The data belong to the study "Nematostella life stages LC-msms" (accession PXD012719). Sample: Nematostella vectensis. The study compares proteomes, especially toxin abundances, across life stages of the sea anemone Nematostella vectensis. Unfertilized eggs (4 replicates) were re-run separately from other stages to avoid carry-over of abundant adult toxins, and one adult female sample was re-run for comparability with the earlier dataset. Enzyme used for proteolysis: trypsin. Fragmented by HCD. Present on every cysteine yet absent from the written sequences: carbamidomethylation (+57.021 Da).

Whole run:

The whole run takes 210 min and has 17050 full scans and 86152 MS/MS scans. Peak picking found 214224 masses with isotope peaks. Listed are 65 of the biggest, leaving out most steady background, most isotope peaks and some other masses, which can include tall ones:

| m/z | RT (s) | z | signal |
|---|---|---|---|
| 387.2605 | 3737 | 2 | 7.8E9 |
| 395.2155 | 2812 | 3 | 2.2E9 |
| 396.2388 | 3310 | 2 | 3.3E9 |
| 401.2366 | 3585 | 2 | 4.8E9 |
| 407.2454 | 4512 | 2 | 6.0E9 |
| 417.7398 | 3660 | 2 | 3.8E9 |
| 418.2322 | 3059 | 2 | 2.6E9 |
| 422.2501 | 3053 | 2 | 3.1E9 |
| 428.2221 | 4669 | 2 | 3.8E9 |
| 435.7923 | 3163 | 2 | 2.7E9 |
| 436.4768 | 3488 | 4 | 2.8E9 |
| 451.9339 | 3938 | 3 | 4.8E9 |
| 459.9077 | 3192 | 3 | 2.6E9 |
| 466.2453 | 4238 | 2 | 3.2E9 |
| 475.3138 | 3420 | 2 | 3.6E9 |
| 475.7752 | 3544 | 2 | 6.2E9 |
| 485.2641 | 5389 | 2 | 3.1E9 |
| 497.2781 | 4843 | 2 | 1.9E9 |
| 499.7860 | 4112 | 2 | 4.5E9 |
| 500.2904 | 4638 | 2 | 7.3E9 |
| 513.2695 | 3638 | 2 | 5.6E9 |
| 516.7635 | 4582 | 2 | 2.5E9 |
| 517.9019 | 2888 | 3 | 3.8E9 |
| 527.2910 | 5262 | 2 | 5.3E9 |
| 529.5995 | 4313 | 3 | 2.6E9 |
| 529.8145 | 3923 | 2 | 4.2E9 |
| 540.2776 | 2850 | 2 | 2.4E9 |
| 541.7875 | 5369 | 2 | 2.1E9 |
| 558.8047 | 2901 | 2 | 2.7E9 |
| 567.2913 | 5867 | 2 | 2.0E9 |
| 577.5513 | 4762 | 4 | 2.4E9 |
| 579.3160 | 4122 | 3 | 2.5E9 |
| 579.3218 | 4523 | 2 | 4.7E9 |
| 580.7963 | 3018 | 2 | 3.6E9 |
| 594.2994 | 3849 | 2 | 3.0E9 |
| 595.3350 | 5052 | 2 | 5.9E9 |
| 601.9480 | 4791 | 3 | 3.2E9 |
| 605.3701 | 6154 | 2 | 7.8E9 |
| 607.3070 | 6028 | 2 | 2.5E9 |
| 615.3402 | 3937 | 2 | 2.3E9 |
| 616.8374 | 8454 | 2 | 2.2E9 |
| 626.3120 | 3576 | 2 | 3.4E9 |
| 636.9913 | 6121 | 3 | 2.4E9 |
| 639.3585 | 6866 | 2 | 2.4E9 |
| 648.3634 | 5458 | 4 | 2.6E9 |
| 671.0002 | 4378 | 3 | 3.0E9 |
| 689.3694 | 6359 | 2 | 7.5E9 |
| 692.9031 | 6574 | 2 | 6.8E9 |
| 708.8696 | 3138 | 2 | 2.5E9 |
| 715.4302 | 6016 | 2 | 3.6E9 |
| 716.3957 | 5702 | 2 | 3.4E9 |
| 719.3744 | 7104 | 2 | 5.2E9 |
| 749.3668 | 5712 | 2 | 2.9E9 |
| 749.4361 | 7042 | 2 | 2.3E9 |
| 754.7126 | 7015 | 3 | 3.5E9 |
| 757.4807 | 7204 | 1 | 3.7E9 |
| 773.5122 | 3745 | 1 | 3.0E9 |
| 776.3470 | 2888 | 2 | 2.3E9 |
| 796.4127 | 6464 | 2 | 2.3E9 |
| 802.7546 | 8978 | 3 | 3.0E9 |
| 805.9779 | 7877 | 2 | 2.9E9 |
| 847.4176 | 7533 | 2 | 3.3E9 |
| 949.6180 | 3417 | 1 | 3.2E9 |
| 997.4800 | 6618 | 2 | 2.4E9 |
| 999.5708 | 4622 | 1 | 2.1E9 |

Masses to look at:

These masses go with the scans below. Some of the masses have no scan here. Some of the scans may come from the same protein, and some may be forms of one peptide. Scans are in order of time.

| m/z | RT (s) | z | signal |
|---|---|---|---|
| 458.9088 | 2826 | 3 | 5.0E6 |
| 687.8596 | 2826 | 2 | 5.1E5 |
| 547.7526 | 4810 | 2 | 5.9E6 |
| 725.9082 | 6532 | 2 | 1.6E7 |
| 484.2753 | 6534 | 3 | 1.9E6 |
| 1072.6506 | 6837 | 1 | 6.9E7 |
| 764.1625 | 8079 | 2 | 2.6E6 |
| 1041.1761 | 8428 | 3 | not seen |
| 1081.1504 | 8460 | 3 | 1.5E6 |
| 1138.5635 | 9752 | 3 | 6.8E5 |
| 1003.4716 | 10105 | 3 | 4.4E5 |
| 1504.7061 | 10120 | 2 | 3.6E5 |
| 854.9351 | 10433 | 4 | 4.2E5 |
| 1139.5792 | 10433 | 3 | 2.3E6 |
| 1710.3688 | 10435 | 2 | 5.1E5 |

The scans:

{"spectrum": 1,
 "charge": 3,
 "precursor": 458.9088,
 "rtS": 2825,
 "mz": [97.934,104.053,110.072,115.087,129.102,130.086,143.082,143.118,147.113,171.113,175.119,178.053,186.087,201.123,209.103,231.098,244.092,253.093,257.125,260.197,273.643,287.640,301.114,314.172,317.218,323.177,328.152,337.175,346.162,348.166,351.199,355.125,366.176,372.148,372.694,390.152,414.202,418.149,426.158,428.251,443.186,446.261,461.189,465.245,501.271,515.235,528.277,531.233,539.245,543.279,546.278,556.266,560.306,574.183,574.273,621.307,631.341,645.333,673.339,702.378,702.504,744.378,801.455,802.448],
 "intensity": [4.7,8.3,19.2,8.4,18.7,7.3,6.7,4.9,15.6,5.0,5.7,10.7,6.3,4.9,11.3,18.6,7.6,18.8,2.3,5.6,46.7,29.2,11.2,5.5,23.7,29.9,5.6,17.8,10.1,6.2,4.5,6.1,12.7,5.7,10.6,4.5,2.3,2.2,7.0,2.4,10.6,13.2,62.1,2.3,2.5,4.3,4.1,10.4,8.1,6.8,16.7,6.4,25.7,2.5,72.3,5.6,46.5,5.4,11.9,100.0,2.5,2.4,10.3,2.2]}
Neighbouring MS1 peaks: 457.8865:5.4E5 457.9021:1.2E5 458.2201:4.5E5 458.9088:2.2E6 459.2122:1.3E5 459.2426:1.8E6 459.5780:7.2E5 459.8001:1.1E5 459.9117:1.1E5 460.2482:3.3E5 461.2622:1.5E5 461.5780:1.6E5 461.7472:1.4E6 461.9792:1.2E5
Putative IDs:
#1 AHHDLVAANEGIK (secure, 99%)
Protein: Glutathione transferase (NEMVEDRAFT_v1g179696, A7RMA1)
Identified fragments: 110.07 -> H immonium, 115.09 -> internal-AA-CO, 129.10 -> y_1-H2O, 130.09 -> y_1-NH3, 143.08 -> internal-AA, 143.12 -> internal-VA-CO, 147.11 -> y_1, 171.11 -> internal-VA, 186.09 -> internal-AN, 209.10 -> b_2, 231.10 -> b_4++, 244.09 -> internal-NE, 253.09 -> internal-HD, 257.13 -> internal-AAN, 260.20 -> y_2, 287.64 -> b_5++, 301.11 -> internal-NEG, 317.22 -> y_3, 328.15 -> b_3-H2O, 337.18 -> b_6++, 346.16 -> b_3, 366.18 -> internal-HDL, 372.15 -> internal-ANEG, 372.69 -> b_7++, 390.15 -> internal-HHD, 428.25 -> y_4-H2O, 446.26 -> y_4, 461.19 -> b_4, 465.25 -> internal-HDLV, 543.28 -> y_5-NH3, 546.28 -> a_5, 556.27 -> b_5-H2O, 560.31 -> y_5, 574.27 -> b_5, 631.34 -> y_6, 673.34 -> b_6, 702.38 -> y_7, 744.38 -> b_7

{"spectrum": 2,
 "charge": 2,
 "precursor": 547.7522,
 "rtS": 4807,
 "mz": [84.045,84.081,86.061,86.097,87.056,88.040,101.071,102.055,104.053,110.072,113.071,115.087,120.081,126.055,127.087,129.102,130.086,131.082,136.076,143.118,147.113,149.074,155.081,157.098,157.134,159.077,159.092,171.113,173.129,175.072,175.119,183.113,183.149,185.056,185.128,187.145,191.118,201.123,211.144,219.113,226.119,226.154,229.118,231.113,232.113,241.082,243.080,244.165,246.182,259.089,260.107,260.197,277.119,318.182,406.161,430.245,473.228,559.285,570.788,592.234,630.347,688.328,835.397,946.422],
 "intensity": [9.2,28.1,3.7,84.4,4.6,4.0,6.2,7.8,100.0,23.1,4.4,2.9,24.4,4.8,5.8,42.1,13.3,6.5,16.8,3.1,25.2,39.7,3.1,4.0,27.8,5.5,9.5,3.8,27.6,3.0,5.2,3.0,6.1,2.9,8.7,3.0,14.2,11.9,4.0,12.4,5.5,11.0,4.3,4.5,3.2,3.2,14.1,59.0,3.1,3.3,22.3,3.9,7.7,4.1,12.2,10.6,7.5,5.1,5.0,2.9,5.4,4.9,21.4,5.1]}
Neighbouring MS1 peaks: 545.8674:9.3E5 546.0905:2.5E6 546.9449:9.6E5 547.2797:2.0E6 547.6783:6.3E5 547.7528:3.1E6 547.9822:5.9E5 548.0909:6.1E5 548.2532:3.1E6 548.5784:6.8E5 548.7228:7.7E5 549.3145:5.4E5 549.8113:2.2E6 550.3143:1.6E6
Putative IDs:
#1 MQFEEWPK (secure, 99%)
Protein: Glutathione transferase (NEMVEDRAFT_v1g179696, A7RMA1)
Identified fragments: 84.05 -> E-H2O immonium, 84.08 -> K-NH3 immonium, 101.07 -> Q immonium, 102.06 -> E immonium, 104.05 -> M immonium, 120.08 -> F immonium, 129.10 -> y_1-H2O, 130.09 -> y_1-NH3, 147.11 -> y_1, 159.09 -> W immonium, 226.15 -> y_2-H2O, 232.11 -> a_2, 243.08 -> b_2-NH3, 244.17 -> y_2, 260.11 -> b_2, 406.16 -> internal-FEE, 430.25 -> y_3, 473.23 -> y_7-H2O++, 559.29 -> y_4, 688.33 -> y_5, 835.40 -> y_6, 946.42 -> y_7-NH3

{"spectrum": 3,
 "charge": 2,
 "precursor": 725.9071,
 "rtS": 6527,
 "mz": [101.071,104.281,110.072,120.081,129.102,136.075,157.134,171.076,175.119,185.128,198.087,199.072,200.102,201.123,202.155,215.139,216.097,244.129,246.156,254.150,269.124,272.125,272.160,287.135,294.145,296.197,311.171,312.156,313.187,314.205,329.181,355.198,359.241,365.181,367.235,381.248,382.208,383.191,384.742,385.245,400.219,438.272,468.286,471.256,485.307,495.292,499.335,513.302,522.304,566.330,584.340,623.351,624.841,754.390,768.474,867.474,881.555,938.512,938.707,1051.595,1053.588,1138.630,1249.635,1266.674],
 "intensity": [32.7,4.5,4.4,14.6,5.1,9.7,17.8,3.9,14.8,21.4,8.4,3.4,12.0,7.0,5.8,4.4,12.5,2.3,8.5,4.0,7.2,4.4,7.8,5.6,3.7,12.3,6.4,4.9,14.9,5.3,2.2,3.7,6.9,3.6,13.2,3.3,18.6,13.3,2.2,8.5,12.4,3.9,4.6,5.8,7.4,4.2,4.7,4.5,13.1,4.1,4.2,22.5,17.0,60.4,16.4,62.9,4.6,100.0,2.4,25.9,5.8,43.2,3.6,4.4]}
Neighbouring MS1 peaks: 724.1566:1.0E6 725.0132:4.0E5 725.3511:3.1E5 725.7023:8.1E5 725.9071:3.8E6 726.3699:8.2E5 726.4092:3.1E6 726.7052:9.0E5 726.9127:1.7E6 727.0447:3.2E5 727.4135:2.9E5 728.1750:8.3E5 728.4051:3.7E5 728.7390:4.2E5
Putative IDs:
#1 LAQSLAIMTYIAR (secure, 99%)
Protein: Glutathione transferase (NEMVEDRAFT_v1g179696, A7RMA1)
Identified fragments: 101.07 -> Q immonium, 136.08 -> Y immonium, 157.13 -> a_2, 175.12 -> y_1, 185.13 -> b_2, 198.09 -> internal-QS-H2O, 200.10 -> internal-AQ, 201.12 -> internal-SL, 216.10 -> internal-QS, 246.16 -> y_2, 254.15 -> internal-SLA-H2O, 269.12 -> internal-AQS-H2O, 272.16 -> internal-SLA, 287.14 -> internal-AQS, 311.17 -> internal-QSL-H2O, 313.19 -> b_3, 329.18 -> internal-QSL, 359.24 -> y_3, 382.21 -> b_4-H2O, 383.19 -> b_4-NH3, 385.25 -> internal-SLAI, 400.22 -> b_4, 485.31 -> a_5, 495.29 -> b_5-H2O, 513.30 -> b_5, 522.30 -> y_4, 566.33 -> b_6-H2O, 584.34 -> b_6, 623.35 -> y_5, 624.84 -> y_11-H2O++, 754.39 -> y_6, 867.47 -> y_7, 938.51 -> y_8, 1051.60 -> y_9, 1138.63 -> y_10

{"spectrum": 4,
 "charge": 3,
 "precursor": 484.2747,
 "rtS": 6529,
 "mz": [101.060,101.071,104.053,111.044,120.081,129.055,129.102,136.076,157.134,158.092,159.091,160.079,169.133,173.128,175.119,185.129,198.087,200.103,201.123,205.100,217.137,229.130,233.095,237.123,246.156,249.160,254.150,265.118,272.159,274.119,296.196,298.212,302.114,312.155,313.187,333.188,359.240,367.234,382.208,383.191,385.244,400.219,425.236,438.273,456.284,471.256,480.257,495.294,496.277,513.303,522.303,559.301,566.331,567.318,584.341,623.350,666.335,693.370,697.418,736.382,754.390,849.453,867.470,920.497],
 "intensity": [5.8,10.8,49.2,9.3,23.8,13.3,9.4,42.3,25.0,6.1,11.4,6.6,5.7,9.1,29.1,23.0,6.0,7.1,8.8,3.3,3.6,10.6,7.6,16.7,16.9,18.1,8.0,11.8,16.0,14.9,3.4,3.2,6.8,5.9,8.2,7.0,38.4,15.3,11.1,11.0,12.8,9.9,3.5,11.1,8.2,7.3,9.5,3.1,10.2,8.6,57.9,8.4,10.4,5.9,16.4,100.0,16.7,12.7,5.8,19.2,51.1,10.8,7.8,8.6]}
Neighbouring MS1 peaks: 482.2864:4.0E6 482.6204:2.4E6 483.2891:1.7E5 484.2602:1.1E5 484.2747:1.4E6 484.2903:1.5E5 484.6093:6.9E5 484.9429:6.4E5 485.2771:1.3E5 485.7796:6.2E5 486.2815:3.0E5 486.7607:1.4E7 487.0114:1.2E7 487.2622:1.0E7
The same neutral mass as scan 3, in a different charge state and at about the same time. The peaks in common include that scan's b_6, y_1, y_2, y_3, y_4, y_5, y_6 and y_7.
Putative IDs:
#1 LAQSLAIMTYIAR (secure, 99%)
Protein: Glutathione transferase (NEMVEDRAFT_v1g179696, A7RMA1)
Identified fragments: 101.07 -> Q immonium, 104.05 -> M immonium, 136.08 -> Y immonium, 157.13 -> a_2, 158.09 -> y_1-NH3, 173.13 -> internal-SL-CO, 175.12 -> y_1, 185.13 -> b_2, 200.10 -> internal-AQ, 201.12 -> internal-SL, 205.10 -> internal-MT-CO, 229.13 -> y_2-NH3, 233.10 -> internal-MT, 237.12 -> internal-TY-CO, 246.16 -> y_2, 254.15 -> internal-SLA-H2O, 265.12 -> internal-TY, 272.16 -> internal-SLA, 298.21 -> internal-LAI, 313.19 -> b_3, 359.24 -> y_3, 382.21 -> b_4-H2O, 383.19 -> b_4-NH3, 385.24 -> internal-SLAI, 400.22 -> b_4, 425.24 -> y_7-H2O++, 495.29 -> b_5-H2O, 496.28 -> b_5-NH3, 513.30 -> b_5, 522.30 -> y_4, 566.33 -> b_6-H2O, 567.32 -> b_6-NH3, 584.34 -> b_6, 623.35 -> y_5, 697.42 -> b_7, 736.38 -> y_6-H2O, 754.39 -> y_6, 867.47 -> y_7, 920.50 -> y_8-H2O

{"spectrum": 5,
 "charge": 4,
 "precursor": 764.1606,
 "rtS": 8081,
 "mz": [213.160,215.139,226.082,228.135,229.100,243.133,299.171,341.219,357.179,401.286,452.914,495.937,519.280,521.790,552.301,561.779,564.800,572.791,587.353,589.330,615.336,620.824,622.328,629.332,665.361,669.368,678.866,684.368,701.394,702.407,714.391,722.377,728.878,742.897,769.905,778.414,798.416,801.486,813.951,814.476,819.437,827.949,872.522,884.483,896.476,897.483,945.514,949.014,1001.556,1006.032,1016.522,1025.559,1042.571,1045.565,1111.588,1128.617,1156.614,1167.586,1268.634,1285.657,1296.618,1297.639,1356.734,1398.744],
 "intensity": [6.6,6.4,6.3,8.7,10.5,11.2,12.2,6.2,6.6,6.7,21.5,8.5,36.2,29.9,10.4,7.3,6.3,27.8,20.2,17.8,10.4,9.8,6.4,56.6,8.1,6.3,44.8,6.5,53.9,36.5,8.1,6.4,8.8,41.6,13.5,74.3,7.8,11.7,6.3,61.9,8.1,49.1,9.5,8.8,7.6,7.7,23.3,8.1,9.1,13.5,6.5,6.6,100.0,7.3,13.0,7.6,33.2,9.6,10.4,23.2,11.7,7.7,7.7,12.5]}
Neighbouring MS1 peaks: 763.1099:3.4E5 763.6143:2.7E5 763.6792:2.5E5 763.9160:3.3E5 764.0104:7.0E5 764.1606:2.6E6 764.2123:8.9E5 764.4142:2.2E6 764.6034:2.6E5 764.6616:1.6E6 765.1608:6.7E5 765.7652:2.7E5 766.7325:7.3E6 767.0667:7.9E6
Putative IDs:
#1 RTGKPEEFAQLVQAVIENPMINGEIIR isolated at M+1 (secure, 99%)
Protein: Uncharacterized protein (NEMVEDRAFT_v1g163219, A7RVM1)
Identified fragments: 213.16 -> internal-LV, 215.14 -> internal-IE-CO, 228.14 -> internal-VQ, 229.10 -> internal-PM, 243.13 -> internal-IE, 299.17 -> internal-VQA, 341.22 -> internal-QLV, 357.18 -> internal-IEN, 401.29 -> y_3, 452.91 -> b_12+++, 519.28 -> b_14+++, 521.79 -> y_9++, 552.30 -> b_15+++, 572.79 -> b_10++, 587.35 -> y_5, 620.82 -> b_11-NH3++, 629.33 -> b_11++, 669.37 -> b_6, 678.87 -> b_12++, 684.37 -> y_6-NH3, 701.39 -> y_6, 742.90 -> b_13++, 769.91 -> b_14-NH3++, 778.41 -> b_14++, 798.42 -> b_7, 814.48 -> y_7, 819.44 -> b_15-NH3++, 827.95 -> b_15++, 884.48 -> b_16++, 945.51 -> y_8, 949.01 -> b_17++, 1006.03 -> b_18++, 1016.52 -> b_9, 1042.57 -> y_9, 1045.57 -> b_19-H2O++, 1156.61 -> y_10, 1268.63 -> y_11-NH3, 1285.66 -> y_11, 1356.73 -> b_12, 1398.74 -> y_12

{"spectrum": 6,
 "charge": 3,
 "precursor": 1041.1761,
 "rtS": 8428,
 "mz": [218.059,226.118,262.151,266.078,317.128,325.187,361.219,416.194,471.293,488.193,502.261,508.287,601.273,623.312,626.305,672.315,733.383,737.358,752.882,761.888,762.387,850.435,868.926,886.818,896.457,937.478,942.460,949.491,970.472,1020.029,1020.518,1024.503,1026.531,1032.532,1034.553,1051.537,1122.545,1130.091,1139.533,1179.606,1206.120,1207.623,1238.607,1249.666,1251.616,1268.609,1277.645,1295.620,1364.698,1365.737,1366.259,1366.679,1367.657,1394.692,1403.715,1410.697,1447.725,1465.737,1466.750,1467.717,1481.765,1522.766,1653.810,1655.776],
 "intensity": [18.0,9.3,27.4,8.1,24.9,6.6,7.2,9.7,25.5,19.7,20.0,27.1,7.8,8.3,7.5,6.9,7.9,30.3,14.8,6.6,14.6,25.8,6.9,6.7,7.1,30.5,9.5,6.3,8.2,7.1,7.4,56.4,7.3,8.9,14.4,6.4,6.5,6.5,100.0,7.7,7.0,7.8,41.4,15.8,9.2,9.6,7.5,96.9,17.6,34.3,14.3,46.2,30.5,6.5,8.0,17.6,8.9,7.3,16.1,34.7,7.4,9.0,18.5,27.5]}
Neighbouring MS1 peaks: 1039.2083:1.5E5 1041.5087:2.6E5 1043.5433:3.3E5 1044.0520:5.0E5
Putative IDs:
#1 GCVVLNQITHELTGMTAGVDSSLNDFVSR isolated at M+1 (secure, 99%)
Protein: Uncharacterized protein (NEMVEDRAFT_v1g230076, A7SF99)
Identified fragments: 218.06 -> b_2, 262.15 -> y_2, 317.13 -> b_3, 361.22 -> y_3, 416.19 -> b_4, 508.29 -> y_4, 623.31 -> y_5, 626.31 -> b_11++, 733.38 -> b_13++, 737.36 -> y_6, 752.88 -> b_14-H2O++, 761.89 -> b_14++, 762.39 -> b_14++ M+1, 850.44 -> y_7, 868.93 -> b_16-H2O++, 937.48 -> y_8, 1024.50 -> y_9, 1139.53 -> y_10, 1238.61 -> y_11, 1251.62 -> b_11, 1295.62 -> y_12, 1364.70 -> b_12, 1447.73 -> b_13-H2O, 1465.74 -> b_13, 1466.75 -> b_13 M+1, 1467.72 -> y_14, 1522.77 -> b_14, 1653.81 -> b_15, 1655.78 -> y_16

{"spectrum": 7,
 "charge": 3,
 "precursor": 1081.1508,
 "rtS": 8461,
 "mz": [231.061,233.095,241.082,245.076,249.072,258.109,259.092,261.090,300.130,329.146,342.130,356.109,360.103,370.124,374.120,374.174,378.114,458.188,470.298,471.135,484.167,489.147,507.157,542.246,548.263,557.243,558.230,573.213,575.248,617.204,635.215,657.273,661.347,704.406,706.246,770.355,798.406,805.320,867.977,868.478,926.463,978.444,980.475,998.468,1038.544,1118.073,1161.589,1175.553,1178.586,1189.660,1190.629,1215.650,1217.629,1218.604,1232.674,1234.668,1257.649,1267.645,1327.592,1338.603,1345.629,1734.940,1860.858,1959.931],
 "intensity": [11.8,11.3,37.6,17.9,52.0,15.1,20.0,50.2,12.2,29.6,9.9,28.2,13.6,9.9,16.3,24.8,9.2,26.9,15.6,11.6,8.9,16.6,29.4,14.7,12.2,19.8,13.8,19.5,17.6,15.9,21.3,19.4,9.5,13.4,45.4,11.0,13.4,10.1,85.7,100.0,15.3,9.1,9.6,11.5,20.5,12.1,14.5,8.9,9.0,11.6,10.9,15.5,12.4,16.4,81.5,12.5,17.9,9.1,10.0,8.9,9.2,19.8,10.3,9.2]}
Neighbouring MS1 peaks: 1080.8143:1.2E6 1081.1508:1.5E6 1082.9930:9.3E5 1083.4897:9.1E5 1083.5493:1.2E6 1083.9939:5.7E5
Putative IDs:
#1 MELSNPSELDDLLDEEAYKELVAQEEDD isolated at M+2 (probable, 90%)
Protein: Glycine cleavage system H protein (NEMVEDRAFT_v1g81576, A7RHF2)
Identified fragments: 231.06 -> y_2-H2O, 233.10 -> a_2, 249.07 -> y_2, 261.09 -> b_2, 329.15 -> internal-AQE, 356.11 -> internal-DEE-H2O, 360.10 -> y_3-H2O, 374.12 -> internal-DEE, 374.17 -> b_3, 378.11 -> y_3, 458.19 -> internal-AQEE, 470.30 -> internal-KELV, 489.15 -> y_4-H2O, 507.16 -> y_4, 542.25 -> internal-PSELD, 557.24 -> b_5-H2O, 575.25 -> b_5, 617.20 -> y_5-H2O, 635.22 -> y_5, 657.27 -> internal-PSELDD, 706.25 -> y_6, 805.32 -> y_7, 1338.60 -> y_11

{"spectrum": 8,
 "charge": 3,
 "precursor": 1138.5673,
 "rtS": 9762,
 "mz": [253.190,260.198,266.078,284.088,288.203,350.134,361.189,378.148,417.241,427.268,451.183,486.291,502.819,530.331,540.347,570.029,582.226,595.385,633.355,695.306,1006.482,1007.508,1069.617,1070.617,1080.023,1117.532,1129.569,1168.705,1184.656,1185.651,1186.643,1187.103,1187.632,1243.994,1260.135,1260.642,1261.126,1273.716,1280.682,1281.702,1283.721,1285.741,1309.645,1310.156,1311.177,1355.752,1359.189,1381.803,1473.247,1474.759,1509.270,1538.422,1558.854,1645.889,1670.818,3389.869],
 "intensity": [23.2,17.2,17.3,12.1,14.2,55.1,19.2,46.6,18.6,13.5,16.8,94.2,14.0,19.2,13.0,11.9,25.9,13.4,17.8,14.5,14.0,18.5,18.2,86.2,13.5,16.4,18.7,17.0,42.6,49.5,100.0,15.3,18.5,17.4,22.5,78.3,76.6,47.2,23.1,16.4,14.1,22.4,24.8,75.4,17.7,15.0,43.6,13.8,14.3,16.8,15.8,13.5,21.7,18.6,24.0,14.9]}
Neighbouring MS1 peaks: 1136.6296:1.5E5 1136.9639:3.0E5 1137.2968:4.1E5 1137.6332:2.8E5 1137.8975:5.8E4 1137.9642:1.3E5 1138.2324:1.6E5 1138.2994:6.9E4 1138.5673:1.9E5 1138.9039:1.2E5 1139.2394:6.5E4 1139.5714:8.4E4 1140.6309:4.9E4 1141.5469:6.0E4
Putative IDs:
#1 MTYADIVVFNVFNNLSSTDGFSLDKFPEIK isolated at M+2 (probable, 90%)
Protein: Glutathione transferase (NEMVEDRAFT_v1g179696, A7RMA1)
Identified fragments: 260.20 -> y_2, 350.13 -> internal-YAD, 378.15 -> b_3-H2O, 451.18 -> internal-TYAD, 486.29 -> y_4, 582.23 -> b_5, 633.36 -> y_5, 695.31 -> b_6, 1006.48 -> y_18++, 1080.02 -> y_19++, 1129.57 -> y_20++, 1260.14 -> y_22++, 1260.64 -> y_22++ M+1, 1280.68 -> y_11, 1309.65 -> y_23++, 1310.16 -> y_23++ M+1, 1359.19 -> y_24++, 1473.25 -> y_26++, 1670.82 -> y_15

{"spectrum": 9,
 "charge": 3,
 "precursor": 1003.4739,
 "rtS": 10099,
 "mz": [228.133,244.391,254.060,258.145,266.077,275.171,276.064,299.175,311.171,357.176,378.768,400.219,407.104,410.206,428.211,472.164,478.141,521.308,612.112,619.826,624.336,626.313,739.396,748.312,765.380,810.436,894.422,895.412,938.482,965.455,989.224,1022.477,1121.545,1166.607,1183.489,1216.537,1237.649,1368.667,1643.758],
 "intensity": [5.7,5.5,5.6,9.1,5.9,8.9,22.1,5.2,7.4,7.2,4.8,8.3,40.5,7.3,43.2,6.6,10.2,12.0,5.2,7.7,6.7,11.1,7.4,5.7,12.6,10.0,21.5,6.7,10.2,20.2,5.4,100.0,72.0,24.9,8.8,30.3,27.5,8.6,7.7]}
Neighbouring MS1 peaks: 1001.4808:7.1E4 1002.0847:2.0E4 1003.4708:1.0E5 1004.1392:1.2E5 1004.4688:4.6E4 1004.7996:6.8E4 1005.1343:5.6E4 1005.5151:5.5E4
Putative IDs:
#1 EGGLAPVNSLDIAMCDMIVGAEEDFVQK (secure, 99%)
Protein: Glutathione transferase (NEMVEDRAFT_v1g179696, A7RMA1)
Identified fragments: 228.13 -> internal-VQ, 258.15 -> y_2-NH3, 275.17 -> y_2, 276.06 -> internal-CD, 311.17 -> internal-PVN, 357.18 -> b_4, 400.22 -> a_5, 407.10 -> internal-MCD, 410.21 -> b_5-H2O, 428.21 -> b_5, 478.14 -> internal-AMCD, 521.31 -> y_4, 624.34 -> b_7, 626.31 -> internal-PVNSLD, 765.38 -> y_6, 894.42 -> y_7, 938.48 -> b_10, 965.46 -> y_8, 1022.48 -> y_9, 1121.55 -> y_10, 1166.61 -> b_12, 1237.65 -> b_13, 1368.67 -> b_14, 1643.76 -> b_16

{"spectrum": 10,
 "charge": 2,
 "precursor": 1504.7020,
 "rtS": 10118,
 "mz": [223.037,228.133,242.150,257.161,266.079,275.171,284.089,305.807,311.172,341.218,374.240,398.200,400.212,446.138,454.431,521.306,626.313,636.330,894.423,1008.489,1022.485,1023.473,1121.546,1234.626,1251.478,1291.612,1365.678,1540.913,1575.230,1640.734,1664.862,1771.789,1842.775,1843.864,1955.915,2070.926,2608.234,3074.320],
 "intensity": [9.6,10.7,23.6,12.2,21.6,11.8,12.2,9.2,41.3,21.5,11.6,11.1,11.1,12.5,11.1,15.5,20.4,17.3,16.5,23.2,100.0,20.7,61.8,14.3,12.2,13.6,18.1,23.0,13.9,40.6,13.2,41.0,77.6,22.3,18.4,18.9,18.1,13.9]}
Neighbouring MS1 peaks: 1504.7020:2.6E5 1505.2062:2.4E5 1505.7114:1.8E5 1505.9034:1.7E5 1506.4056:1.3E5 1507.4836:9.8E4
Same neutral mass as scan 9, in a different charge state and at about the same time. Shared peaks include that scan's y_2, y_4, y_7, y_9 and y_10.
Putative IDs:
#1 EGGLAPVNSLDIAMCDMIVGAEEDFVQK (secure, 99%)
Protein: Glutathione transferase (NEMVEDRAFT_v1g179696, A7RMA1)
Identified fragments: 228.13 -> internal-VQ, 242.15 -> internal-GLA, 257.16 -> y_2-H2O, 275.17 -> y_2, 311.17 -> internal-PVN, 341.22 -> internal-IVGA, 374.24 -> y_3, 521.31 -> y_4, 626.31 -> internal-PVNSLD, 636.33 -> y_5, 894.42 -> y_7, 1022.49 -> y_9, 1121.55 -> y_10, 1234.63 -> y_11, 1365.68 -> y_12, 1640.73 -> y_14, 1771.79 -> y_15, 1842.78 -> y_16, 1955.92 -> y_17, 2070.93 -> y_18

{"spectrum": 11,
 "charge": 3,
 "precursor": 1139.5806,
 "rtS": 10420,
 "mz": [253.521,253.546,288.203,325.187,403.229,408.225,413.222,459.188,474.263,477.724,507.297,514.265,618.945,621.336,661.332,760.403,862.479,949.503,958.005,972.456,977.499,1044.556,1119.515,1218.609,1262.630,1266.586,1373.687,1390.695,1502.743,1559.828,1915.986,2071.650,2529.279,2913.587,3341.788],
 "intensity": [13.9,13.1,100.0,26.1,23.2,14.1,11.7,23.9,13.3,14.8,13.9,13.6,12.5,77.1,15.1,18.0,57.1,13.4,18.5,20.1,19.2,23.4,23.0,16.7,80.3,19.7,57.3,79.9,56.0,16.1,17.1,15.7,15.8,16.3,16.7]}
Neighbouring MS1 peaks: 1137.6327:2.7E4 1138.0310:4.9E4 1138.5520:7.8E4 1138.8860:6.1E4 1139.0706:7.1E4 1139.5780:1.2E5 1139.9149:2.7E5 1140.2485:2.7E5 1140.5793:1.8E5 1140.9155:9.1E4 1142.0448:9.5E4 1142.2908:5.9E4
Putative IDs:
#1 MPTEPPFTAFVGNLPINTVQGDLDQIFADLR (probable, 90%)
Protein: Eukaryotic translation initiation factor 4H (NEMVEDRAFT_v1g58243, A7S9E2)
Identified fragments: 288.20 -> y_2, 325.19 -> internal-NLP, 403.23 -> y_3, 459.19 -> b_4, 474.26 -> y_4, 514.27 -> internal-PPFTA, 621.34 -> y_5, 661.33 -> internal-PPFTAF, 862.48 -> y_7, 949.50 -> y_17-NH3++, 958.01 -> y_17++, 972.46 -> b_9, 977.50 -> y_8, 1119.52 -> b_10, 1218.61 -> b_11, 1262.63 -> y_11, 1373.69 -> y_12-NH3, 1390.70 -> y_12, 1502.74 -> b_14

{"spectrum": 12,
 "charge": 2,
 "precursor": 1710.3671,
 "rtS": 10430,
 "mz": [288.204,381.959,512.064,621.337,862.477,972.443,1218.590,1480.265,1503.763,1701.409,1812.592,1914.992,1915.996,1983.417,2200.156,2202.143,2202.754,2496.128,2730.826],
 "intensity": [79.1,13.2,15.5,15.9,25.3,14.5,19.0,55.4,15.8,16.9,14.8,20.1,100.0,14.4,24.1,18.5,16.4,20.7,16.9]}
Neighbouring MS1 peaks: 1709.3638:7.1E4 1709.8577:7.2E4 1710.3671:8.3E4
Putative IDs:
#1 MPTEPPFTAFVGNLPIN[Deamidated]TVQGDLDQIFADLR isolated at M+2 (outside chance, 30%)
#2 MPTEPPFTAFVGN[Deamidated]LPINTVQGDLDQIFADLR isolated at M+2 (outside chance, 15%)
#3 MPTEPPFTAFVGNLPINTVQ[Deamidated]GDLDQIFADLR isolated at M+2 (outside chance, 10%)
#4 another sequence or form (uncertain, 45%)
Protein: Eukaryotic translation initiation factor 4H (NEMVEDRAFT_v1g58243, A7S9E2), if the peptide is right
Identified fragments (top candidate): 288.20 -> y_2, 621.34 -> y_5, 862.48 -> y_7, 972.44 -> b_9, 1218.59 -> b_11, 1480.27 -> y_27++, 1916.00 -> y_17, 2200.16 -> y_20

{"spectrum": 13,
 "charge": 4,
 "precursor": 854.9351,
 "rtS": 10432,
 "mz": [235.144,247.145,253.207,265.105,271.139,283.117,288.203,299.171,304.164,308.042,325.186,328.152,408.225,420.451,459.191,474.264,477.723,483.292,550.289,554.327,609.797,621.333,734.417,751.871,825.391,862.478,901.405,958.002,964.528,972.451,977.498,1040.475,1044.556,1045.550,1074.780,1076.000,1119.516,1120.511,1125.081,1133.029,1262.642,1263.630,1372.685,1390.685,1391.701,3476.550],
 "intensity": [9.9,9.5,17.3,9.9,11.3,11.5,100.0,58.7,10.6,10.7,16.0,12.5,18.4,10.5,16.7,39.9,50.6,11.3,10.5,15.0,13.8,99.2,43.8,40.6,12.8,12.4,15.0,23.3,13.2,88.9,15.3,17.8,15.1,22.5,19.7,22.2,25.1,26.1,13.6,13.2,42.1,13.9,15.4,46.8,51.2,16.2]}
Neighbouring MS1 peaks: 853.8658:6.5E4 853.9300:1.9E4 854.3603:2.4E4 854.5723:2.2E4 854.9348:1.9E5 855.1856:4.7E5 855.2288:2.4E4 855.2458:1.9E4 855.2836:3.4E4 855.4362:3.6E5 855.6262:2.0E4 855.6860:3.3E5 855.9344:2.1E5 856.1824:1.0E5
The same neutral mass as scan 11, in a different charge state and at about the same time. Recurring here: that scan's y_2, y_4, y_5, y_7, y_8, y_11, y_12 and y_17++.
Putative IDs:
#1 MPTEPPFTAFVGNLPINTVQGDLDQIFADLR (probable, 90%)
Protein: Eukaryotic translation initiation factor 4H (NEMVEDRAFT_v1g58243, A7S9E2)
Identified fragments: 247.15 -> internal-FV, 271.14 -> internal-VGN, 288.20 -> y_2, 304.16 -> internal-FVG, 325.19 -> internal-NLP, 328.15 -> internal-PTE, 459.19 -> b_4, 474.26 -> y_4, 621.33 -> y_5, 734.42 -> y_6, 862.48 -> y_7, 901.41 -> b_8, 958.00 -> y_17++, 972.45 -> b_9, 977.50 -> y_8, 1119.52 -> b_10, 1120.51 -> b_10 M+1, 1262.64 -> y_11, 1372.69 -> y_12-H2O, 1390.69 -> y_12

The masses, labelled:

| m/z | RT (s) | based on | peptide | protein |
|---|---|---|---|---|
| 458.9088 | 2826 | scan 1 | AHHDLVAANEGIK | Glutathione transferase (A7RMA1) |
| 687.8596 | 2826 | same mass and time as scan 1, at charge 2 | AHHDLVAANEGIK | Glutathione transferase (A7RMA1) |
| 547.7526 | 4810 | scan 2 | MQFEEWPK | Glutathione transferase (A7RMA1) |
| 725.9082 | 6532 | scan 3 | LAQSLAIMTYIAR | Glutathione transferase (A7RMA1) |
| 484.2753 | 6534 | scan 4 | LAQSLAIMTYIAR | Glutathione transferase (A7RMA1) |
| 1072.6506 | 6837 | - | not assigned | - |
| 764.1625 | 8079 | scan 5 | RTGKPEEFAQLVQAVIENPMINGEIIR isolated at M+1 | Uncharacterized protein (A7RVM1) |
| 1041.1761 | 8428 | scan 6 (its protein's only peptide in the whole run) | GCVVLNQITHELTGMTAGVDSSLNDFVSR isolated at M+1 | Uncharacterized protein (A7SF99) (rests on one peptide) |
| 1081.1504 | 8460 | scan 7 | MELSNPSELDDLLDEEAYKELVAQEEDD isolated at M+2 | Glycine cleavage system H protein (A7RHF2) |
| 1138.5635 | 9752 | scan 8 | MTYADIVVFNVFNNLSSTDGFSLDKFPEIK isolated at M+2 | Glutathione transferase (A7RMA1) |
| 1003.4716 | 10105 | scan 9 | EGGLAPVNSLDIAMCDMIVGAEEDFVQK | Glutathione transferase (A7RMA1) |
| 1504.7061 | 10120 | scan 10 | EGGLAPVNSLDIAMCDMIVGAEEDFVQK | Glutathione transferase (A7RMA1) |
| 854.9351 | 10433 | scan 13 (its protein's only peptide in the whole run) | MPTEPPFTAFVGNLPINTVQGDLDQIFADLR | Eukaryotic translation initiation factor 4H (A7S9E2) (rests on one peptide) |
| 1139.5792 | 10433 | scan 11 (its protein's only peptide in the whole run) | MPTEPPFTAFVGNLPINTVQGDLDQIFADLR | Eukaryotic translation initiation factor 4H (A7S9E2) (rests on one peptide) |
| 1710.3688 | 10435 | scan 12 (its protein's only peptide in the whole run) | MPTEPPFTAFVGNLPIN[Deamidated]TVQGDLDQIFADLR isolated at M+2 (only a guess) | Eukaryotic translation initiation factor 4H (A7S9E2), if the peptide is right (rests on one peptide) |

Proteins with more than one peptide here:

- Scans 1, 2, 3, 4, 8, 9 and 10: 5 peptides of Glutathione transferase (NEMVEDRAFT_v1g179696, A7RMA1). These scans cover residues 34-41, 64-104 and 155-197 of its 208 residues.